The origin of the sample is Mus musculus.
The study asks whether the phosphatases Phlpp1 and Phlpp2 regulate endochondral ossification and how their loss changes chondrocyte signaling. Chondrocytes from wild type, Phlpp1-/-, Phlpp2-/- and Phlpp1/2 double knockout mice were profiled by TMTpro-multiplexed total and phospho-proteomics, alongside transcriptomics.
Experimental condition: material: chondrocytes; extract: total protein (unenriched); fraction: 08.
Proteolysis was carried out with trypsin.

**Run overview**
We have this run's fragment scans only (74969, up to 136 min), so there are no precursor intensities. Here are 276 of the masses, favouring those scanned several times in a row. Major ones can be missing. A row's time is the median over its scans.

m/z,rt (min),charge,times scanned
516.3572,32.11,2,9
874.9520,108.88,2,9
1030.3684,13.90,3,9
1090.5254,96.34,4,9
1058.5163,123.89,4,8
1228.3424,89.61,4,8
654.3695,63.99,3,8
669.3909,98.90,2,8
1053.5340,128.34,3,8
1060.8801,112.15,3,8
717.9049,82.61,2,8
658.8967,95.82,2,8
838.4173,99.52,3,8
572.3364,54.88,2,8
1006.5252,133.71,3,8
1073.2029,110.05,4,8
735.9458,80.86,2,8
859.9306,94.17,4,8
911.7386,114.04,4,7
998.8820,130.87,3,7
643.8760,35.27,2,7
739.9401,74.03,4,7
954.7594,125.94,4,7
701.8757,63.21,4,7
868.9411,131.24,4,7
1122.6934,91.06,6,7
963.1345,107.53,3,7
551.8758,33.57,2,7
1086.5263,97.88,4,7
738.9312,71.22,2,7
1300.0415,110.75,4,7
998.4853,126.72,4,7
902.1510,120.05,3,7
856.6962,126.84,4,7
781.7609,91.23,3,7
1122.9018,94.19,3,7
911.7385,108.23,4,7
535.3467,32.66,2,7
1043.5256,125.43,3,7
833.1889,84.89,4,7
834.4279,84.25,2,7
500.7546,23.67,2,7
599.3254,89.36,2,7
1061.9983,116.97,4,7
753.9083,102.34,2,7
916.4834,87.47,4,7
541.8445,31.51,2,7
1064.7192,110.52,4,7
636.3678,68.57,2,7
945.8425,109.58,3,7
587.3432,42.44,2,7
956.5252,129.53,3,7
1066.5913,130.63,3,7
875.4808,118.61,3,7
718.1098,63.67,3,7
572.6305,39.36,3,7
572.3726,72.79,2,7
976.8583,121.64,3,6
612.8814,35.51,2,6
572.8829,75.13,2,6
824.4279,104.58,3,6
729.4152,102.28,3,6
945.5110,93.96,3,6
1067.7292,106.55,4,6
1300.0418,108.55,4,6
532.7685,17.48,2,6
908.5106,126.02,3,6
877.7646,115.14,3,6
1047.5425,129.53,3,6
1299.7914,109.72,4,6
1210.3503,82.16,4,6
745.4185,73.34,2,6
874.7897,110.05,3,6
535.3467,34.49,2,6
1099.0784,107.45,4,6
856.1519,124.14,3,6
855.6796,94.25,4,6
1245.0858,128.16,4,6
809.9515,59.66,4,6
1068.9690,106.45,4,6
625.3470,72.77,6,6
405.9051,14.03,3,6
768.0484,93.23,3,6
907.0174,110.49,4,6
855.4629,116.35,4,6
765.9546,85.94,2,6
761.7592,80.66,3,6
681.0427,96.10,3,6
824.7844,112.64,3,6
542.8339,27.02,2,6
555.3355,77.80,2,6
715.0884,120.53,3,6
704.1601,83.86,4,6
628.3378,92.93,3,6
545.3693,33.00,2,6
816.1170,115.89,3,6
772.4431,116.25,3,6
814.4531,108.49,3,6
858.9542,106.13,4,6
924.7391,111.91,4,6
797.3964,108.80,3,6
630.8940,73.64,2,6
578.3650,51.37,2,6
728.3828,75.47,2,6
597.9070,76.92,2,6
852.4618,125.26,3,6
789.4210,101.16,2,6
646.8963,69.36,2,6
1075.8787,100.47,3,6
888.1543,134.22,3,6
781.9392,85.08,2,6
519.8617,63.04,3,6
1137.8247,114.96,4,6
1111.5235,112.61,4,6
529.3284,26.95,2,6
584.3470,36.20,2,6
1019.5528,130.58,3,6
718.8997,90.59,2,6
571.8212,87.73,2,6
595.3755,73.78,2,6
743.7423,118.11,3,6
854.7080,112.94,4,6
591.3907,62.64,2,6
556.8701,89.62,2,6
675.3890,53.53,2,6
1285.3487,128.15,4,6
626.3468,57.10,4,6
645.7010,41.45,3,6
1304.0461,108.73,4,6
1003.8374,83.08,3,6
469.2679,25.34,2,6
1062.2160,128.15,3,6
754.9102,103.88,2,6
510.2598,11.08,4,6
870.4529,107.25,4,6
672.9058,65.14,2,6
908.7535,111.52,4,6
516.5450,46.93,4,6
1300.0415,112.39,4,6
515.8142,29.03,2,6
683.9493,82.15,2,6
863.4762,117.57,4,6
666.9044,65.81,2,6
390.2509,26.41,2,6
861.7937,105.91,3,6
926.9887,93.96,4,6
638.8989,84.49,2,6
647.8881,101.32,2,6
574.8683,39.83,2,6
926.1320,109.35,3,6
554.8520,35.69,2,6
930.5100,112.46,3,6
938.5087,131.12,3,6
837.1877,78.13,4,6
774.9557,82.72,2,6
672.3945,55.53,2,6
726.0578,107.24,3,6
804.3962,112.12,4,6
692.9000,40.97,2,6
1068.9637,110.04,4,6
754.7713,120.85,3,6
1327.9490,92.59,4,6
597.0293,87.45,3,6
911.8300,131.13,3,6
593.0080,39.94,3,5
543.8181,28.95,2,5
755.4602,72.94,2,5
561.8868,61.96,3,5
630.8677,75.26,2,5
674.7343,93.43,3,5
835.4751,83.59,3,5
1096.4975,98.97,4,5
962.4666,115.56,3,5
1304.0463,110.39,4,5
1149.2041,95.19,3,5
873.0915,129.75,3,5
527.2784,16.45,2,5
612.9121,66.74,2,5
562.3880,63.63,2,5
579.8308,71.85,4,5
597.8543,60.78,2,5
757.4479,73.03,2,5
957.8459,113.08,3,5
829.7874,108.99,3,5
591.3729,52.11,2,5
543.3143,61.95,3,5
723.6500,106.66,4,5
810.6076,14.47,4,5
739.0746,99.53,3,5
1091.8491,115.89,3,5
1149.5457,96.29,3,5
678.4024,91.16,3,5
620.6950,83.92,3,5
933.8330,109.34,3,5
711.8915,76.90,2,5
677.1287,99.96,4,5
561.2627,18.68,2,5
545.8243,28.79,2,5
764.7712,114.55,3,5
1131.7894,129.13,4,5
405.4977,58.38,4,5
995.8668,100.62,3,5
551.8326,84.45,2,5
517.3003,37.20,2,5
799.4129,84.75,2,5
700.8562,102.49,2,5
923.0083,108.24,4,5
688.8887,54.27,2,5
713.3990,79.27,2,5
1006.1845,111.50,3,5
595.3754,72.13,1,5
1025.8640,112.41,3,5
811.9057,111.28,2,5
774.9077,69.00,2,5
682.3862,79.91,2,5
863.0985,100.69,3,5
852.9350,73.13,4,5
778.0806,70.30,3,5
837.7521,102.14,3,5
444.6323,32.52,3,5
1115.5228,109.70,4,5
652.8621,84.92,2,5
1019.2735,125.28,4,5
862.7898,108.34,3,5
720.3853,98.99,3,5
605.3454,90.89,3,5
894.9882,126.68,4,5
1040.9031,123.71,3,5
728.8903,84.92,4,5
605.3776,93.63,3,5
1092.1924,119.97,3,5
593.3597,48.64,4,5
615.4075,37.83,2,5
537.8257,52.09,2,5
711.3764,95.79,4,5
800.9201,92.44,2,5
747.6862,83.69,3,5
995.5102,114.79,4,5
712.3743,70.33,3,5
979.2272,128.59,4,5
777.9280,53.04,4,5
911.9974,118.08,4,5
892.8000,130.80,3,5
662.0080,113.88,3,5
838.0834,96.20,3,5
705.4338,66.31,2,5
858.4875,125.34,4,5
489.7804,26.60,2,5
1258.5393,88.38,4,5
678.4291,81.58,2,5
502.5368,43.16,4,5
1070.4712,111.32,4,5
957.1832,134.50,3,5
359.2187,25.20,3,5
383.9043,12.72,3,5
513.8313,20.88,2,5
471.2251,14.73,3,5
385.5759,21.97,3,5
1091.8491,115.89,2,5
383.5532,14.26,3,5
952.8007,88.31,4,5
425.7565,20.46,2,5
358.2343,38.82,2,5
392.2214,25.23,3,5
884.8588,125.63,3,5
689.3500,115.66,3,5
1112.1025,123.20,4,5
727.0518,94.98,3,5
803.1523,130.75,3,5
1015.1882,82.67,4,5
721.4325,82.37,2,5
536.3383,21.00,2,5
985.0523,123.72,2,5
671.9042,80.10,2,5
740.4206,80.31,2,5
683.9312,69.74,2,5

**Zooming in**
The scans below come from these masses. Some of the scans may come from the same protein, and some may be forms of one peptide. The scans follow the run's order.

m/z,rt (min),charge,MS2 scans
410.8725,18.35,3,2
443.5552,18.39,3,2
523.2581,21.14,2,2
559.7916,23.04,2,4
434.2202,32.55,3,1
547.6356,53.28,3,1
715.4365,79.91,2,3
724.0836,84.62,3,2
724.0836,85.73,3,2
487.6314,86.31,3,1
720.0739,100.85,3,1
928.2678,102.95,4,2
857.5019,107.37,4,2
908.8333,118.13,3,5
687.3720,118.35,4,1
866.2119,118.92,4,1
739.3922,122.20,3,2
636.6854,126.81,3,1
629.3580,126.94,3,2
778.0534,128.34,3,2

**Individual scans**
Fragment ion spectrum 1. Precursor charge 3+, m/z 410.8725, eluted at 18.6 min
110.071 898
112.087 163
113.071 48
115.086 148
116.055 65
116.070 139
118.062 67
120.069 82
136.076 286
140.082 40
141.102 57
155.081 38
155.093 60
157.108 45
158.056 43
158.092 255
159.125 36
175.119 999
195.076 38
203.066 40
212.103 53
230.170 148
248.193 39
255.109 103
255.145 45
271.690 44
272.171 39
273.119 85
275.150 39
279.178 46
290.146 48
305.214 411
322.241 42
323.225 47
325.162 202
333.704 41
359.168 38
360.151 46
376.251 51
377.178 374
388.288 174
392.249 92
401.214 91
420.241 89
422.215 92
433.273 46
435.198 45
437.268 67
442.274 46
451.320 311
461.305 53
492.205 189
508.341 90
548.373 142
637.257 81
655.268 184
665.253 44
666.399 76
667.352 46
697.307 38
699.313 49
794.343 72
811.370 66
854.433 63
Sequence: (+304.21)-DRYDSDR
Confidence: very high, 99%
Marked peaks: immonium R-NH3 = 112.087; immonium Y = 136.076; y1-H2O = 157.108; y1-NH3 = 158.092; y1 = 175.119; y2-NH3 = 273.119; y2 = 290.146; cleaved tag = 305.214; y3-H2O = 359.168; y3-NH3 = 360.151; y3 = 377.178; a1 = 392.249; b1 = 420.241; int RYD = 435.198; y4 = 492.205; y5-H2O = 637.257; y5 = 655.268; y6-NH3 = 794.343; y6 = 811.370; b4 = 854.433

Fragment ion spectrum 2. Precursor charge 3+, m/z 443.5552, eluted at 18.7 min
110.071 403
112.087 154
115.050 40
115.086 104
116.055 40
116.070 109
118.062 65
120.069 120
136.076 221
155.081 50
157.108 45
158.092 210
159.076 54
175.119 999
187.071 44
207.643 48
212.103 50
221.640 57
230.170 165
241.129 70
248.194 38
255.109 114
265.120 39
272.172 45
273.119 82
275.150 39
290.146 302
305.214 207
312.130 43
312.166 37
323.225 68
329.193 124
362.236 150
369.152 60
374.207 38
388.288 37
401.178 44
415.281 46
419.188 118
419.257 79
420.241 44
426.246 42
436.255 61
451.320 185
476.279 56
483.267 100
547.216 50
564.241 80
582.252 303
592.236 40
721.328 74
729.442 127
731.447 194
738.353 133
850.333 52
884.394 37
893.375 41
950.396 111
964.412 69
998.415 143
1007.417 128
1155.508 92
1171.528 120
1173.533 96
Sequence: (+304.21)-GGGDRYEDR
Confidence: very high, 99%
Marked peaks: immonium R-NH3 = 112.087; int GG = 115.050; immonium Y = 136.076; y1-H2O = 157.108; y1-NH3 = 158.092; y1 = 175.119; y2-NH3 = 273.119; y2 = 290.146; cleaved tag = 305.214; b1 = 362.236; b5(2+) = 374.207; y3-H2O = 401.178; y3 = 419.188; b2 = 419.257; b3 = 476.279; y4-H2O = 564.241; y4 = 582.252; y5-NH3 = 721.328; y5 = 738.353; y7-NH3 = 893.375; y8-NH3 = 950.396

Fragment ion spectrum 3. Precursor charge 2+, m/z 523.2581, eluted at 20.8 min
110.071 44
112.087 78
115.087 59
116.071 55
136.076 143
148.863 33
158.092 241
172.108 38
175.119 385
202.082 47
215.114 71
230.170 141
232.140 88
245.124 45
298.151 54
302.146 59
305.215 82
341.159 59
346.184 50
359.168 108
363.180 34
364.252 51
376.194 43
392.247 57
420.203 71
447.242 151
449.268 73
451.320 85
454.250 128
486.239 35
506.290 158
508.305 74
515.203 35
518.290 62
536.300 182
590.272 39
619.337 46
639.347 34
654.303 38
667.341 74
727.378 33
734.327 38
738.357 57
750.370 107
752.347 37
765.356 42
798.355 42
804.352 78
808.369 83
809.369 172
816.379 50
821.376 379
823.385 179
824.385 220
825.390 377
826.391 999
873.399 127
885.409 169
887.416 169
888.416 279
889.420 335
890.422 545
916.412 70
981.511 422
Sequence: (+304.21)-SGSM(+15.99)MGR
Confidence: low, 55%
Lower-ranked matches: (+304.21)-SGSMM(+15.99)GR, low, 45%
The peaks do not settle the modification site.
Marked peaks under the best match: immonium R-NH3 = 112.087; y1-NH3 = 158.092; y1 = 175.119; y2-NH3 = 215.114; y2 = 232.140; cleaved tag = 305.215; y3 = 363.180; a1 = 364.252; b1 = 392.247; b2 = 449.268; a3 = 508.305; b3-H2O = 518.290; b3 = 536.300; y6-CH4SO = 590.272; b4-CH4SO = 619.337

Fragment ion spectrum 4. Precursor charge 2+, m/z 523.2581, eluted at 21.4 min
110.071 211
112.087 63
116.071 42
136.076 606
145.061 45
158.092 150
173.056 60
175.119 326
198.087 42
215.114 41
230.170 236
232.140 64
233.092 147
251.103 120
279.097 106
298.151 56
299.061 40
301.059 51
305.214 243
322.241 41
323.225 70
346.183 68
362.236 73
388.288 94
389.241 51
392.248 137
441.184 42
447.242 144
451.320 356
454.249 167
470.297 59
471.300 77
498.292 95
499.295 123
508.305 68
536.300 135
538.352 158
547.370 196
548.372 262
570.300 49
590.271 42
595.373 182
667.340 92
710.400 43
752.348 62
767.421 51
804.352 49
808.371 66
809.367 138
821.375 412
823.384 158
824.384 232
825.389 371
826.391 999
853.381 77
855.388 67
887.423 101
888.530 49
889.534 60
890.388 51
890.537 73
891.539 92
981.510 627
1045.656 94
Sequence: (+304.21)-SGSMM(+15.99)GR
Confidence: high, 85%
Lower-ranked matches: (+304.21)-SGSM(+15.99)MGR, very low, 5%
The peaks do not settle the modification site.
Marked peaks under the best match: immonium R-NH3 = 112.087; y1-NH3 = 158.092; y1 = 175.119; y2-NH3 = 215.114; y2 = 232.140; cleaved tag = 305.214; b1 = 392.248; a3 = 508.305; b3 = 536.300; y6-CH4SO = 590.271; b4 = 667.340; b6-H2O = 853.381

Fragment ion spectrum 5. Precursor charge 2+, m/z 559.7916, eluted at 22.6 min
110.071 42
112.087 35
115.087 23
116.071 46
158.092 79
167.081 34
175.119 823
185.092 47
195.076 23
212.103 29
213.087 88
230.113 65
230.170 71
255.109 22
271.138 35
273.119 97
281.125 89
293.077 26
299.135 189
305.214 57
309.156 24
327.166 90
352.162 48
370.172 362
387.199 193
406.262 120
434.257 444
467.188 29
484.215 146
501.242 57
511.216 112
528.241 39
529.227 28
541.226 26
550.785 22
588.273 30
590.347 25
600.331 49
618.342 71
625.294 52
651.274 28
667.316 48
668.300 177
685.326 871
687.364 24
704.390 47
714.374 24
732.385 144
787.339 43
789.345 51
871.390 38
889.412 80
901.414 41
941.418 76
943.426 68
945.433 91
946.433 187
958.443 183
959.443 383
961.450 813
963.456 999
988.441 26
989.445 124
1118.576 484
Sequence: (+304.21)-EPSNPDR
Confidence: very high, 99%
Marked peaks: immonium R-NH3 = 112.087; y1-NH3 = 158.092; int PS-H2O = 167.081; y1 = 175.119; int PS = 185.092; int NP = 212.103; int PD = 213.087; y2-NH3 = 273.119; int PSN-H2O = 281.125; int PSN = 299.135; cleaved tag = 305.214; y3-NH3 = 370.172; y3 = 387.199; a1 = 406.262; b1 = 434.257; y4-NH3 = 484.215; y4 = 501.242; int PSNPD = 511.216; precursor-H2O(2+) = 550.785; y5 = 588.273; a3 = 590.347; b3-H2O = 600.331; b3 = 618.342; y6-H2O = 667.316; y6-NH3 = 668.300; y6 = 685.326; a4 = 704.390; b4-H2O = 714.374; b4 = 732.385; precursor = 1118.576

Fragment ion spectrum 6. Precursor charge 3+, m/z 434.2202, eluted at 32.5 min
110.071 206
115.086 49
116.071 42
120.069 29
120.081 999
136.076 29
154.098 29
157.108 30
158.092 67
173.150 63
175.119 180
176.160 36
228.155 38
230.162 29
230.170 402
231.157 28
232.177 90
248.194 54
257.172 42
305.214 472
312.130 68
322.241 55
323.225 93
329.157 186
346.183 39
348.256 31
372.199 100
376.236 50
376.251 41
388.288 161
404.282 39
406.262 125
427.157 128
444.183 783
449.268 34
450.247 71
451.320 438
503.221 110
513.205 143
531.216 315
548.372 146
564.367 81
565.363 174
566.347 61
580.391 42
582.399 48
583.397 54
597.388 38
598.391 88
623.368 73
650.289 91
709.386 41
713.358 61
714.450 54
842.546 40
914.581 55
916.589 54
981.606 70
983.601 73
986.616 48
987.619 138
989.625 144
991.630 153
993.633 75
Sequence: RGDDSFGDK(+304.21)
Confidence: very high, 99%
Marked peaks: immonium F = 120.081; cleaved tag = 305.214; b3-NH3 = 312.130; b3 = 329.157; b4-NH3 = 427.157; b4 = 444.183; y1 = 451.320; a5 = 503.221; b5-H2O = 513.205; b5 = 531.216; y2 = 566.347; y3 = 623.368

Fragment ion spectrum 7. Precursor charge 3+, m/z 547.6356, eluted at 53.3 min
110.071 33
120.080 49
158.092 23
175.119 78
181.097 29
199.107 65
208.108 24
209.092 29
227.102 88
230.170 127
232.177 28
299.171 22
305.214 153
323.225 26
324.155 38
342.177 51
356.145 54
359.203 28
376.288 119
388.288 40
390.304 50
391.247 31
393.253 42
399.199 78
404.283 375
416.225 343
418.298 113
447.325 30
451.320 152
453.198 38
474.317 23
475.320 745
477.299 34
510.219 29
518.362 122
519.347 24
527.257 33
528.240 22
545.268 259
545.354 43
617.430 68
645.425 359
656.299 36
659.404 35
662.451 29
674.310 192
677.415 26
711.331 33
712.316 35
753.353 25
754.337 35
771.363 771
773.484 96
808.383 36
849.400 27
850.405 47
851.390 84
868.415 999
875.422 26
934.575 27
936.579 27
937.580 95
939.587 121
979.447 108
Sequence: (+304.21)-VAAVQPPEEGPSR
Confidence: very high, 99%
Marked peaks: y1-NH3 = 158.092; y1 = 175.119; int PE-CO = 199.107; int PE-H2O = 209.092; int PE = 227.102; int AVQ = 299.171; cleaved tag = 305.214; int PPE = 324.155; y3-NH3 = 342.177; int PEE = 356.145; y3 = 359.203; a1 = 376.288; y4-NH3 = 399.199; b1 = 404.283; y4 = 416.225; a2 = 447.325; int PPEE = 453.198; b2 = 475.320; int PPEEG = 510.219; a3 = 518.362; y5-H2O = 527.257; y5-NH3 = 528.240; y5 = 545.268; a4 = 617.430; b4 = 645.425; y6-H2O = 656.299; y6 = 674.310; y7-H2O = 753.353; y7-NH3 = 754.337; y7 = 771.363; b5 = 773.484; y8-H2O = 850.405; y8-NH3 = 851.390; y8 = 868.415; y9-NH3 = 979.447

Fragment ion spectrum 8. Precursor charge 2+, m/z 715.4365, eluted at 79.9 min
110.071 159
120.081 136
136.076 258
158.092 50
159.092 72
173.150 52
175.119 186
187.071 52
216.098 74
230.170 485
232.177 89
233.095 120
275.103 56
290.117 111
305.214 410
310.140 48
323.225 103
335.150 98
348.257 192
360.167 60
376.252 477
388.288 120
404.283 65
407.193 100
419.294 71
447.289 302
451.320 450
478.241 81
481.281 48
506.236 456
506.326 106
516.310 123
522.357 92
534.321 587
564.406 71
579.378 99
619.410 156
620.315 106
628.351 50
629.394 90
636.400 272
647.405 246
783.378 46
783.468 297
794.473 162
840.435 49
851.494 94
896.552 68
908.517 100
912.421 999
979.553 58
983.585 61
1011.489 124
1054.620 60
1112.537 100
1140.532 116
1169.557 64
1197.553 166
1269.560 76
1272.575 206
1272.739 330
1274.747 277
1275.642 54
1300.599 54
Sequence: (+304.21)-AASIFGGAK(+304.21)
Confidence: very high, 99%
Marked peaks: immonium F = 120.081; cleaved tag = 305.214; a1 = 348.257; b1 = 376.252; a2 = 419.294; b2 = 447.289; y1 = 451.320; a3 = 506.326; b3-H2O = 516.310; y2 = 522.357; b3 = 534.321; y3 = 579.378; a4 = 619.410; b4-H2O = 629.394; y4 = 636.400; b4 = 647.405; y5 = 783.468; b5 = 794.473; b6 = 851.494; y6 = 896.552; b7 = 908.517; b8 = 979.553; y7 = 983.585; y8 = 1054.620

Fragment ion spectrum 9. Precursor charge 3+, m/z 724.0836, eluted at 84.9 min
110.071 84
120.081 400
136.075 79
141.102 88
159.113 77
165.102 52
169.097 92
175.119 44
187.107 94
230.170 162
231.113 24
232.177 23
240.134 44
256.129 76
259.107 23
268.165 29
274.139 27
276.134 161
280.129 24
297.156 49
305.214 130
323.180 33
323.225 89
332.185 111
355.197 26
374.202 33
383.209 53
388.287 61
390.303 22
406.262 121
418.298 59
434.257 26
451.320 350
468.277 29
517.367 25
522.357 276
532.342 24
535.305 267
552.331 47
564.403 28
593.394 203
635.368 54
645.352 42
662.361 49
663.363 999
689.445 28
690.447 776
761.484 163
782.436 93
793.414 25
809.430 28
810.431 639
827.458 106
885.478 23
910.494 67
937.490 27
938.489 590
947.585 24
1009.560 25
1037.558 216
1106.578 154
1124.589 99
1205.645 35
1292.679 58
Sequence: (+304.21)-TEQFQVSVSVAPAAK(+304.21)
Confidence: very high, 99%
Marked peaks: immonium F = 120.081; int AP-CO = 141.102; int VS-CO = 159.113; int AP = 169.097; int VS = 187.107; int APA = 240.134; int SVS-H2O = 256.129; int VAP = 268.165; int SVS = 274.139; int QF = 276.134; cleaved tag = 305.214; int SVAP = 355.197; b1 = 406.262; y1 = 451.320; y2 = 522.357; b2 = 535.305; y3 = 593.394; a3 = 635.368; b3-H2O = 645.352; b3 = 663.363; y4 = 690.447; y5 = 761.484; a4 = 782.436; b4 = 810.431; a5 = 910.494; b5 = 938.489; y7 = 947.585; a6 = 1009.560; b6 = 1037.558; b7-H2O = 1106.578; b7 = 1124.589; b8-H2O = 1205.645; b9-H2O = 1292.679

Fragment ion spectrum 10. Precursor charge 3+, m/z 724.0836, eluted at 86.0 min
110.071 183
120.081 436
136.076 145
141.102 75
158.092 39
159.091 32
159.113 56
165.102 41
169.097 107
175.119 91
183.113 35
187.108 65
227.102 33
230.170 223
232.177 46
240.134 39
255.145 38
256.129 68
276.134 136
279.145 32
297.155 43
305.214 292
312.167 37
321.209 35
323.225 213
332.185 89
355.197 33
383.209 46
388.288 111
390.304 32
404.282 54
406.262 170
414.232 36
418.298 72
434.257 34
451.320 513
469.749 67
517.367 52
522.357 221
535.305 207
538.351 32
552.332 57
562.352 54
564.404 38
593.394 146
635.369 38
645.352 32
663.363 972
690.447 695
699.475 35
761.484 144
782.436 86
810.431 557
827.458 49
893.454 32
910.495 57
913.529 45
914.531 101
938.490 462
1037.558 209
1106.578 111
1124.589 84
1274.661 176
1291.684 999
The same precursor as scan 9. The peaks in common include that scan's b5, b6, b7, y1, y2, y3, y4 and y5.
Sequence: (+304.21)-TEQFQVSVSVAPAAK(+304.21)
Confidence: very high, 99%
Marked peaks: immonium F = 120.081; int AP-CO = 141.102; int VS-CO = 159.113; int AP = 169.097; int VS = 187.108; int APA = 240.134; int QF = 276.134; cleaved tag = 305.214; int SVAP = 355.197; b1 = 406.262; int QVSV = 414.232; y1 = 451.320; y2 = 522.357; b2 = 535.305; y3 = 593.394; a3 = 635.369; b3-H2O = 645.352; b3 = 663.363; y4 = 690.447; y5 = 761.484; a4 = 782.436; b4 = 810.431; a5 = 910.495; b5 = 938.490; b6 = 1037.558; b7-H2O = 1106.578; b7 = 1124.589

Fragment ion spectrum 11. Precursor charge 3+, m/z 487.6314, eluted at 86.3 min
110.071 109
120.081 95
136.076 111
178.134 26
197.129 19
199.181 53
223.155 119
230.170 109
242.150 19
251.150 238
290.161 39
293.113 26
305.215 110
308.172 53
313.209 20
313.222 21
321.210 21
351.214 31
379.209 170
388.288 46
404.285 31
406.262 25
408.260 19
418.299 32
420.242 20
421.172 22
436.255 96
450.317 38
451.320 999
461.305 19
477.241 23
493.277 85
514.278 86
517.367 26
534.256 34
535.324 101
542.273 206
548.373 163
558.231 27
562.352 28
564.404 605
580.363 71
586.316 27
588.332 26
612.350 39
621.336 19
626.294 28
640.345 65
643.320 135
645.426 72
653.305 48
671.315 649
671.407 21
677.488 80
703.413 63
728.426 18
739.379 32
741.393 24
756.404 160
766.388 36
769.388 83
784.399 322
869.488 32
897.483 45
Sequence: HLGAYELLLK(+304.21)
Confidence: very high, 99%
Marked peaks: immonium H = 110.071; immonium Y = 136.076; a2 = 223.155; int LGA = 242.150; b2 = 251.150; b3-H2O = 290.161; int YE = 293.113; cleaved tag = 305.215; b3 = 308.172; a4 = 351.214; b4 = 379.209; int GAYE = 421.172; y1 = 451.320; a5 = 514.278; b5 = 542.273; y2 = 564.404; a6 = 643.320; b6-H2O = 653.305; b6 = 671.315; y3 = 677.488; a7 = 756.404; b7-H2O = 766.388; b7 = 784.399; a8 = 869.488; b8 = 897.483

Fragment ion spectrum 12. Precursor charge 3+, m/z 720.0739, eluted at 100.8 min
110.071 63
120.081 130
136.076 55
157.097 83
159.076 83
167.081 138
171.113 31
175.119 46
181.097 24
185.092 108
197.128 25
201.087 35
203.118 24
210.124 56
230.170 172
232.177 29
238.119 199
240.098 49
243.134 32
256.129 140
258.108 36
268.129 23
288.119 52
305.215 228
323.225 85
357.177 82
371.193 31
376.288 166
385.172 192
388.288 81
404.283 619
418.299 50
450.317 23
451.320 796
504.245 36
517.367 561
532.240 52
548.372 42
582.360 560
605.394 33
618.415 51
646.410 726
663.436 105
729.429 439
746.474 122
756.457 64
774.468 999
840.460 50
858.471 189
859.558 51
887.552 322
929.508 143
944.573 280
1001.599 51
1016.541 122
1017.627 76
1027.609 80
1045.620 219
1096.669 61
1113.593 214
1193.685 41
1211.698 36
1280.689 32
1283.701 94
Sequence: (+304.21)-VIEQLGTPSAEFMK(+304.21)
Confidence: very high, 99%
Marked peaks: immonium F = 120.081; int PS-CO = 157.097; int GT = 159.076; int PS-H2O = 167.081; int LG = 171.113; int PS = 185.092; int AE = 201.087; int GTP-H2O = 238.119; int EQ-H2O = 240.098; int IE = 243.134; int GTP = 256.129; int EQ = 258.108; int SAE = 288.119; cleaved tag = 305.215; int TPSA = 357.177; int IEQ = 371.193; a1 = 376.288; int PSAE = 385.172; b1 = 404.283; y1 = 451.320; b2 = 517.367; int PSAEF = 532.240; y2 = 582.360; a3 = 618.415; b3 = 646.410; y3 = 729.429; a4 = 746.474; b4-H2O = 756.457; b4 = 774.468; y4-H2O = 840.460; y4 = 858.471; a5 = 859.558; b5 = 887.552; y5 = 929.508; b6 = 944.573; y6 = 1016.541; a7 = 1017.627; b7-H2O = 1027.609; b7 = 1045.620; y7 = 1113.593; b9-H2O = 1211.698

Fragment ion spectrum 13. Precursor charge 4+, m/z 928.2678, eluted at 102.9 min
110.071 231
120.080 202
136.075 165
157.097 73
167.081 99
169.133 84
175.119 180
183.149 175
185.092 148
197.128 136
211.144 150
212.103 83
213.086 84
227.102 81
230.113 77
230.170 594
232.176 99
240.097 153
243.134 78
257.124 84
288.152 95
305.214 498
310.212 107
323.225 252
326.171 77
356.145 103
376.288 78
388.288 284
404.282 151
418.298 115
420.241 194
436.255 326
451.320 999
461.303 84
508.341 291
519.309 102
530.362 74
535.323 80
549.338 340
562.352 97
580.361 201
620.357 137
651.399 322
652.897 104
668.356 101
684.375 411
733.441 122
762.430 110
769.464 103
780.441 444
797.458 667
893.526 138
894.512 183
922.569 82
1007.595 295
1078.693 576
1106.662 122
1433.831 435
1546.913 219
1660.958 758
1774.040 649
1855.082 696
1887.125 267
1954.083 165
Sequence: (+304.21)-MIPK(+304.21)PEEINLLTGESATQQQIEAEK(+304.21)
Confidence: very high, 99%
Marked peaks: int IP-CO = 183.149; int IP = 211.144; int TQ-H2O = 212.103; int PE = 227.102; int TQ = 230.113; int EI = 243.134; int QQ = 257.124; cleaved tag = 305.214; int PEE = 356.145; b1 = 436.255; y1 = 451.320; int PK(+304.21) = 530.362; b2 = 549.338; y2-H2O = 562.352; y2 = 580.361; y3 = 651.399; b6(2+) = 652.897; y4-H2O = 762.430; y4 = 780.441; y5 = 893.526; b4 = 1078.693; b7 = 1433.831; b8 = 1546.913; b9 = 1660.958; b10 = 1774.040; b11 = 1887.125

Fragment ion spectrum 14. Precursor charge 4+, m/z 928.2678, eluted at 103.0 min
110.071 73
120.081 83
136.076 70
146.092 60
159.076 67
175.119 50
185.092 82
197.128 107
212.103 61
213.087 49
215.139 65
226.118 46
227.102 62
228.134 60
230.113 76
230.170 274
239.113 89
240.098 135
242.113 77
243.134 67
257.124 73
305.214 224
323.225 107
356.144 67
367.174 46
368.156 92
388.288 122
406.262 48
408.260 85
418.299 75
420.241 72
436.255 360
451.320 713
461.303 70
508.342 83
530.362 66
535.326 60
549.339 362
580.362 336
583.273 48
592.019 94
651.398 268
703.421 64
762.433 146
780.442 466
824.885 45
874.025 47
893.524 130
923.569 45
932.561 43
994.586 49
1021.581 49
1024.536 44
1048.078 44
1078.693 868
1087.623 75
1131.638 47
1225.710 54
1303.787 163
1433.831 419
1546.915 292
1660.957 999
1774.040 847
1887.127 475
Same precursor as scan 13 and at about the same time. Shared peaks include that scan's b9, b10, b11, y1, y2, y3, y4 and y5.
Sequence: (+304.21)-MIPK(+304.21)PEEINLLTGESATQQQIEAEK(+304.21)
Confidence: very high, 99%
Marked peaks: int TG = 159.076; int LT-H2O = 197.128; int TQ-H2O = 212.103; int LT = 215.139; int PE = 227.102; int IN = 228.134; int TQ = 230.113; int EI = 243.134; int QQ = 257.124; cleaved tag = 305.214; int PEE = 356.144; a1 = 408.260; b1 = 436.255; y1 = 451.320; int PK(+304.21) = 530.362; b2 = 549.339; y2 = 580.362; int PEEIN = 583.273; y3 = 651.398; y4-H2O = 762.433; y4 = 780.442; y5 = 893.524; b12(2+) = 994.586; y6 = 1021.581; b4 = 1078.693; b14(2+) = 1087.623; y7-H2O = 1131.638; b7 = 1433.831; b8 = 1546.915; b9 = 1660.957; b10 = 1774.040; b11 = 1887.127

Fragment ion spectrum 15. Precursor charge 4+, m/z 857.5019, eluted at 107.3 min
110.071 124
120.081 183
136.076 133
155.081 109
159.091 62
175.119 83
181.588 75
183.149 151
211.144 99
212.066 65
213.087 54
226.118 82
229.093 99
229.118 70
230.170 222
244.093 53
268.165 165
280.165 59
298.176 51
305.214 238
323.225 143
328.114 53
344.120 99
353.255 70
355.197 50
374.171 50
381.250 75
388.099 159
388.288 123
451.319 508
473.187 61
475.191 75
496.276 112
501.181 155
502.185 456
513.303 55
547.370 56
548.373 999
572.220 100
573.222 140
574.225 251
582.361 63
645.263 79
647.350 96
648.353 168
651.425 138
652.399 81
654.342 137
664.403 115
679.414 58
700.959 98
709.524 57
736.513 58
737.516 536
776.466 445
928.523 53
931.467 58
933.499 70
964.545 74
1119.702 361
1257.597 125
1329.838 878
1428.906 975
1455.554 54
Sequence: (+304.21)-K(+304.21)PPSTPLVPGLLDQSNPLSTPMPK(+304.21)
Confidence: high, 90%
Marked peaks: int PG = 155.081; int PL-CO = 183.149; int PL = 211.144; int LD = 229.118; int DQ = 244.093; int PGL = 268.165; int PLS-H2O = 280.165; int PLS = 298.176; cleaved tag = 305.214; int PGLL = 381.250; y1 = 451.319; int PSTPL = 496.276; y2 = 548.373; y3 = 679.414; a1 = 709.524; b1 = 737.516; y4 = 776.466; y6 = 964.545; b5 = 1119.702; b7 = 1329.838; b8 = 1428.906

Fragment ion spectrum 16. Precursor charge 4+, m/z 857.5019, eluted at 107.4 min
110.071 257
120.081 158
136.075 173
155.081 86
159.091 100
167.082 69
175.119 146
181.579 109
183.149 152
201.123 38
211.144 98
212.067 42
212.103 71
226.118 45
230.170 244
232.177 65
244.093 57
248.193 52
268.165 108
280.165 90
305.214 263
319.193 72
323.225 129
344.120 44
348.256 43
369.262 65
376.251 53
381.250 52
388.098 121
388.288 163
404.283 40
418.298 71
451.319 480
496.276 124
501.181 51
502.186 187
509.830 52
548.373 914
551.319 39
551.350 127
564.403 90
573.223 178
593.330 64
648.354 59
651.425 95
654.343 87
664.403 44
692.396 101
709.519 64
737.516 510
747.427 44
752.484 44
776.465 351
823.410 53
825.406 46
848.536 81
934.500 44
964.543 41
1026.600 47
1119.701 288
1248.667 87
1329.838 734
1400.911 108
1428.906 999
Same precursor as scan 15 and at about the same time. Recurring here: scan 15's b1, b5, b7, b8, y1, y2, y4 and y6.
Sequence: (+304.21)-K(+304.21)PPSTPLVPGLLDQSNPLSTPMPK(+304.21)
Confidence: high, 90%
Marked peaks: int PG = 155.081; int PL-CO = 183.149; int LS = 201.123; int PL = 211.144; int NP = 212.103; int DQ = 244.093; int PGL = 268.165; cleaved tag = 305.214; b1(2+) = 369.262; int PGLL = 381.250; y1 = 451.319; int PSTPL = 496.276; b4(2+) = 509.830; y2 = 548.373; b5-H2O(2+) = 551.350; int PPSTPL = 593.330; a1 = 709.519; b1 = 737.516; y4 = 776.465; b11(2+) = 848.536; y6 = 964.543; b5 = 1119.701; b7 = 1329.838; a8 = 1400.911; b8 = 1428.906

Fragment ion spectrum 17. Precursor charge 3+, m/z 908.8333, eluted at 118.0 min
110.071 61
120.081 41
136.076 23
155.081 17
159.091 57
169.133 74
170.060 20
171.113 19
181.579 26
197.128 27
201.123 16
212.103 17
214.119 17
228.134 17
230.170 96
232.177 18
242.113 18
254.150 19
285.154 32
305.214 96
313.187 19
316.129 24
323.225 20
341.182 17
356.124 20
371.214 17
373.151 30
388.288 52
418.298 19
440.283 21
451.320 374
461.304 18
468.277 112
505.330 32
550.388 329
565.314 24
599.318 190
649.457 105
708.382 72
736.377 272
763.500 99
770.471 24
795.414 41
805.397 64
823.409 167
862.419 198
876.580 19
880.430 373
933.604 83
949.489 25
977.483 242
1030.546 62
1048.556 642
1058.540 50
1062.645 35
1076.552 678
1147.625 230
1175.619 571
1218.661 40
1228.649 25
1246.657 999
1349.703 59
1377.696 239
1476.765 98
Sequence: (+304.21)-YMHSGPVVAMVWEGLNVVK(+304.21)
Confidence: very high, 99%
Marked peaks: immonium H = 110.071; immonium Y = 136.076; int GP = 155.081; immonium W = 159.091; int PV-CO = 169.133; int VA = 171.113; int PV = 197.128; int NV = 214.119; int LN = 228.134; int SGP = 242.113; int GPV = 254.150; int GLN = 285.154; cleaved tag = 305.214; int NVV = 313.187; int WE = 316.129; int SGPV = 341.182; int WEG = 373.151; a1 = 440.283; y1 = 451.320; b1 = 468.277; y2 = 550.388; b2 = 599.318; y3 = 649.457; a3 = 708.382; b3 = 736.377; y4 = 763.500; a4 = 795.414; b4-H2O = 805.397; b4 = 823.409; b5-H2O = 862.419; y5 = 876.580; b5 = 880.430; y6 = 933.604; a6 = 949.489; b6 = 977.483; a7 = 1048.556; b7-H2O = 1058.540; y7 = 1062.645; b7 = 1076.552; a8 = 1147.625; b8 = 1175.619; a9 = 1218.661; b9-H2O = 1228.649; b9 = 1246.657; a10 = 1349.703; b10 = 1377.696; b11 = 1476.765

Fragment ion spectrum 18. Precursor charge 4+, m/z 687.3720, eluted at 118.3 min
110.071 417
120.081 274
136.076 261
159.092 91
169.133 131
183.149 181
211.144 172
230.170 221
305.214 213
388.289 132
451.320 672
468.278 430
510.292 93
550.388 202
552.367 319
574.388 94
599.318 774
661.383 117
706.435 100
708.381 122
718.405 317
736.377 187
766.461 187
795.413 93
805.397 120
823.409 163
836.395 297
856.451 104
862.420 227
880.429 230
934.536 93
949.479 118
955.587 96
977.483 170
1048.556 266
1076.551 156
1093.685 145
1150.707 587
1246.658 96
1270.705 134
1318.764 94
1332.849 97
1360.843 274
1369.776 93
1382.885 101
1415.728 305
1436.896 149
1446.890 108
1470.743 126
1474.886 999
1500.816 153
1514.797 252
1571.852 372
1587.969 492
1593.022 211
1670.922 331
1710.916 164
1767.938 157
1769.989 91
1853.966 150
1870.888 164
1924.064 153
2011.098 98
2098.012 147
Against scan 17, the neutral mass is about 21.98 Da heavier. Recurring here: scan 17's b3, b4, b5, b6, b7, b9, y1 and y2.
Sequence: (+304.21)-YMHSGPVVAMVWEGLNVVK(+304.21) + a sodium ion in place of a proton (+21.982 Da) (site open)
Confidence: high, 90%
Marked peaks: immonium H = 110.071; immonium Y = 136.076; immonium W = 159.092; cleaved tag = 305.214; y1 = 451.320; b1 = 468.278; y2 = 550.388; b2 = 599.318; a3 = 708.381; b3 = 736.377; a4 = 795.413; b4-H2O = 805.397; b4 = 823.409; b5-H2O = 862.420; b5 = 880.429; b6 = 977.483; a7 = 1048.556; b7 = 1076.551; b9 = 1246.658; y8 = 1270.705; y9 = 1369.776; y10 = 1500.816; y11 = 1571.852; y12 = 1670.922; y13 = 1769.989; b14 = 1870.888; y15 = 1924.064; y16 = 2011.098; b16 = 2098.012

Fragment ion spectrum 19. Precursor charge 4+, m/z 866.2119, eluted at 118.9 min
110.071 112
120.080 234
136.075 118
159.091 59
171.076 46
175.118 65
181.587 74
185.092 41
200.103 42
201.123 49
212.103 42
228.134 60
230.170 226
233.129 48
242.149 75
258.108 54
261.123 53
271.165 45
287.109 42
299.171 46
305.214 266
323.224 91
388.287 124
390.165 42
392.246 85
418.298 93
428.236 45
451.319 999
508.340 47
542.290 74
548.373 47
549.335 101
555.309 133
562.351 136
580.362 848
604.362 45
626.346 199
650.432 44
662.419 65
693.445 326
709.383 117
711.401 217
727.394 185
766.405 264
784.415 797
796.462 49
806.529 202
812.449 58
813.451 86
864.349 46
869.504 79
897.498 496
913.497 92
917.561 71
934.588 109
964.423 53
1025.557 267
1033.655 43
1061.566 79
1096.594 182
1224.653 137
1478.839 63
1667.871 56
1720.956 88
Sequence: (+304.21)-SYATGIQAQGGTNINDAMLM(+15.99)AVQLLEK(+304.21)
Confidence: low, 55%
Lower-ranked matches: (+304.21)-SYATGIQAQGGTNINDAM(+15.99)LMAVQLLEK(+304.21), low, 40%
The peaks do not settle the modification site.
Marked peaks under the best match: immonium Y = 136.075; int QA = 200.103; int NI = 228.134; int IQ = 242.149; int GIQ = 299.171; cleaved tag = 305.214; b1 = 392.246; y1 = 451.319; b2 = 555.309; y2-H2O = 562.351; y2 = 580.362; b3 = 626.346; y3 = 693.445; b4-H2O = 709.383; b4 = 727.394; b5-H2O = 766.405; b5 = 784.415; y4 = 806.529; a6 = 869.504; b6 = 897.498; y5-NH3 = 917.561; y5 = 934.588; b7 = 1025.557; y6 = 1033.655; b8 = 1096.594; b9 = 1224.653; y10-NH3 = 1478.839

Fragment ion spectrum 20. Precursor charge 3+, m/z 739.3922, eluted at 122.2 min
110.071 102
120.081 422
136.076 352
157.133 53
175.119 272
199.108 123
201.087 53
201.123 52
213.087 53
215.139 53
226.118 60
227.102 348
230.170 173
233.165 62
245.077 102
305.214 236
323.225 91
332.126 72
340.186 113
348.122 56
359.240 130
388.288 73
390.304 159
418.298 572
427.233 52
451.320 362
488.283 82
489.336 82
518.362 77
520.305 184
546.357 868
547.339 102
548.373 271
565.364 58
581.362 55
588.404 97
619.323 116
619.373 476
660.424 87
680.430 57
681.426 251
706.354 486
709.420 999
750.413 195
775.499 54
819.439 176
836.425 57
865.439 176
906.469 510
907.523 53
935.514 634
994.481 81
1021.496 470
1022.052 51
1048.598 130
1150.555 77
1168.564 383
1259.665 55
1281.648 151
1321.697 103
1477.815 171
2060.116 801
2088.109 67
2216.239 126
Sequence: (+304.21)-LQYPELFDSLSMEALR
Confidence: very high, 99%
Marked peaks: immonium F = 120.081; immonium Y = 136.076; y1 = 175.119; int PE-CO = 199.108; int EA = 201.087; int SL = 201.123; int PE = 227.102; cleaved tag = 305.214; int MEA = 332.126; int PEL = 340.186; int SME = 348.122; y3 = 359.240; a1 = 390.304; b1 = 418.298; y4 = 488.283; a2 = 518.362; b2 = 546.357; y5 = 619.323; a3 = 681.426; y6 = 706.354; b3 = 709.420; y7 = 819.439; y8 = 906.469; a5 = 907.523; b5 = 935.514; y9 = 1021.496; b6 = 1048.598; y10-H2O = 1150.555; y10 = 1168.564; y11 = 1281.648

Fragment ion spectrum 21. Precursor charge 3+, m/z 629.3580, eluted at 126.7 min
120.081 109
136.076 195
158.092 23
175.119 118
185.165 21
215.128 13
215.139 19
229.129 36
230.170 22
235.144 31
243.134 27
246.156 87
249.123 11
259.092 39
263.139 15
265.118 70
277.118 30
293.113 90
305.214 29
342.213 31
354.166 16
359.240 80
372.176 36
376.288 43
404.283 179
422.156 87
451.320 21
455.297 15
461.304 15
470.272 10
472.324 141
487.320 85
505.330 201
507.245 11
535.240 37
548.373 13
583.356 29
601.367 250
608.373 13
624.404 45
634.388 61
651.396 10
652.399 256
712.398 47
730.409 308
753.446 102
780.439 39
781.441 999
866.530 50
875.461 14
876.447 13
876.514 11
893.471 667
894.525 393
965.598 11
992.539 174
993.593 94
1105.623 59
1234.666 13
Sequence: (+304.21)-VTFELVYEELLAR
Confidence: very high, 99%
Marked peaks: immonium F = 120.081; immonium Y = 136.076; y1-NH3 = 158.092; y1 = 175.119; int EL-CO = 215.139; y2-NH3 = 229.129; int VY-CO = 235.144; int EL = 243.134; y2 = 246.156; int TF = 249.123; int EE = 259.092; int VY = 263.139; int YE-CO = 265.118; int FE = 277.118; int YE = 293.113; cleaved tag = 305.214; y3-NH3 = 342.213; int EEL-H2O = 354.166; y3 = 359.240; int EEL = 372.176; a1 = 376.288; b1 = 404.283; int YEE = 422.156; y4-NH3 = 455.297; y4 = 472.324; b2-H2O = 487.320; b2 = 505.330; int YEEL = 535.240; y5-H2O = 583.356; y5 = 601.367; a3 = 624.404; b3-H2O = 634.388; b3 = 652.399; y6-H2O = 712.398; y6 = 730.409; a4 = 753.446; b4 = 781.441; a5 = 866.530; y7-H2O = 875.461; y7-NH3 = 876.447; b5-H2O = 876.514; y7 = 893.471; b5 = 894.525; a6 = 965.598; y8 = 992.539; b6 = 993.593; y9 = 1105.623; y10 = 1234.666

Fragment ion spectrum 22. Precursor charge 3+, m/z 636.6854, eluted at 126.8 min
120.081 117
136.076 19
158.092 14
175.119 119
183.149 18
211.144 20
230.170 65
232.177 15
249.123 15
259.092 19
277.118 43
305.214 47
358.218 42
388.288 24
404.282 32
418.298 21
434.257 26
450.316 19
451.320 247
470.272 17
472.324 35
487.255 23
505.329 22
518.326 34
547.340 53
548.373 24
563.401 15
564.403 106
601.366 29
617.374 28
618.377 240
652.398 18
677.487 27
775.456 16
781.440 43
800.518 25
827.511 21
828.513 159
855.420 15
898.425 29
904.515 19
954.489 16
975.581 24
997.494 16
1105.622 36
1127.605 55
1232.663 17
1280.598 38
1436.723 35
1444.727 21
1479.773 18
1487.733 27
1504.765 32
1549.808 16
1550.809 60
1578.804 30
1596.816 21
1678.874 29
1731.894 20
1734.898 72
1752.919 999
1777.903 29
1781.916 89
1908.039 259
Against scan 21, the neutral mass is about 21.98 Da heavier. Recurring here: scan 21's b1, b2, b3, b4, y1, y4 and y5. Shifted by that mass: scan 21's y9 to 1127.605.
Sequence: (+304.21)-VTFELVYEELLAR and a sodium ion in place of a proton (+21.982 Da), position not fixed by the fragments
Confidence: high, 90%
Marked peaks: immonium F = 120.081; immonium Y = 136.076; y1-NH3 = 158.092; y1 = 175.119; cleaved tag = 305.214; b1 = 404.282; y4 = 472.324; b2 = 505.329; y5 = 601.366; b3 = 652.398; b4 = 781.440; y7-NH3 = 898.425; b6-H2O = 975.581; y8-NH3 = 997.494; y9 = 1127.605; b9 = 1436.723; y12-NH3 = 1487.733; y12 = 1504.765; b10 = 1549.808; precursor = 1908.039

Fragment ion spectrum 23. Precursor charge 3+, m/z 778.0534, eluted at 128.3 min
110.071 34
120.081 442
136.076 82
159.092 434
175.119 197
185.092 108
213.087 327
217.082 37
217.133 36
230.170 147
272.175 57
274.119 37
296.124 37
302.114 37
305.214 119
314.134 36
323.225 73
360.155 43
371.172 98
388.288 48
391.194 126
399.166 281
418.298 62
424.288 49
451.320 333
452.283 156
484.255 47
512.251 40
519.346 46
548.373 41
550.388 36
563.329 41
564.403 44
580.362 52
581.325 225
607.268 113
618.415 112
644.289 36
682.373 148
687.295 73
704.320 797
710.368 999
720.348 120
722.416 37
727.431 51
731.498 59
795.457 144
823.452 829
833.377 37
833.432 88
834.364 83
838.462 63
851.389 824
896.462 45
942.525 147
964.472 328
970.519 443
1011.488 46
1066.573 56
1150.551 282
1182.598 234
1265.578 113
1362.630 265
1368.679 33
Sequence: (+304.21)-FEELFPDWIFPSESER
Confidence: very high, 99%
Marked peaks: immonium F = 120.081; immonium W = 159.092; y1 = 175.119; int PS = 185.092; int PD = 213.087; int SE = 217.082; int DW-CO = 274.119; int PSE-H2O = 296.124; int DW = 302.114; cleaved tag = 305.214; int PSE = 314.134; int FPD = 360.155; y3 = 391.194; int PDW = 399.166; a1 = 424.288; b1 = 452.283; int PDWI = 512.251; b2 = 581.325; y5 = 607.268; a3 = 682.373; y6-NH3 = 687.295; y6 = 704.320; b3 = 710.368; a4 = 795.457; b4 = 823.452; y7-H2O = 833.377; y7-NH3 = 834.364; y7 = 851.389; a5 = 942.525; y8 = 964.472; b5 = 970.519; y9 = 1150.551; b7 = 1182.598; y10 = 1265.578; y11 = 1362.630; b8 = 1368.679

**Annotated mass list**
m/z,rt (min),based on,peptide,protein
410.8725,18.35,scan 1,(+304.21)-DRYDSDR,Eif4b
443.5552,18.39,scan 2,(+304.21)-GGGDRYEDR,Eif4b
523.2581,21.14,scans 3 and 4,(+304.21)-SGSMM(+15.99)GR (site uncertain),"ITIH4 of Bos taurus, a contaminant"
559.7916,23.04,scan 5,(+304.21)-EPSNPDR,Eif4b
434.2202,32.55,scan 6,RGDDSFGDK(+304.21),Eif4b
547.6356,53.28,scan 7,(+304.21)-VAAVQPPEEGPSR,Eif4b
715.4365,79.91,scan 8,(+304.21)-AASIFGGAK(+304.21),Eif4b
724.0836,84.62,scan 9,(+304.21)-TEQFQVSVSVAPAAK(+304.21),"ITIH4 of Bos taurus, a contaminant"
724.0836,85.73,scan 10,(+304.21)-TEQFQVSVSVAPAAK(+304.21),"ITIH4 of Bos taurus, a contaminant"
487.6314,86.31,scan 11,HLGAYELLLK(+304.21),"ITIH4 of Bos taurus, a contaminant"
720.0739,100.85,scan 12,(+304.21)-VIEQLGTPSAEFMK(+304.21),Mapk9
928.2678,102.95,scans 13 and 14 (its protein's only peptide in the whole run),(+304.21)-MIPK(+304.21)PEEINLLTGESATQQQIEAEK(+304.21),Clptm1l (rests on one peptide)
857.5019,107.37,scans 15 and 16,(+304.21)-K(+304.21)PPSTPLVPGLLDQSNPLSTPMPK(+304.21),Gtf3c2
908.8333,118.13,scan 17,(+304.21)-YMHSGPVVAMVWEGLNVVK(+304.21),Nme1
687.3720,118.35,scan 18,"(+304.21)-YMHSGPVVAMVWEGLNVVK(+304.21) and a sodium ion in place of a proton (+21.982 Da), position not fixed by the fragments",Nme1
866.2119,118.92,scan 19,(+304.21)-SYATGIQAQGGTNINDAMLM(+15.99)AVQLLEK(+304.21) (site uncertain),"ITIH4 of Bos taurus, a contaminant"
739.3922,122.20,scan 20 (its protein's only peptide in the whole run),(+304.21)-LQYPELFDSLSMEALR,Rlbp1 (rests on one peptide)
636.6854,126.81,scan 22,(+304.21)-VTFELVYEELLAR + a sodium ion in place of a proton (+21.982 Da) (site open),"ITIH4 of Bos taurus, a contaminant"
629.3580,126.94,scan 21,(+304.21)-VTFELVYEELLAR,"ITIH4 of Bos taurus, a contaminant"
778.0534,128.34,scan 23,(+304.21)-FEELFPDWIFPSESER,Mapk9

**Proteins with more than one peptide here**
- Scans 1, 2, 5, 6, 7 and 8: 6 peptides of Eukaryotic translation initiation factor 4B (Eif4b, Q8BGD9). These scans cover residues 129-135, 215-223, 226-232, 293-301, 357-365 and 512-524 of its 611 residues.
- Scans 3, 4, 9, 10, 11, 19, 21 and 22: 5 peptides of Inter-alpha-trypsin inhibitor heavy chain H4 (ITIH4, Q3T052, Bos taurus), a common contaminant. These scans cover residues 126-163, 283-289 and 340-366 of its 916 residues.
- Scans 12 and 23: 2 peptides of Mitogen-activated protein kinase 9 (Mapk9, Q9WTU6). These scans cover residues 237-250 and 271-286 of its 423 residues.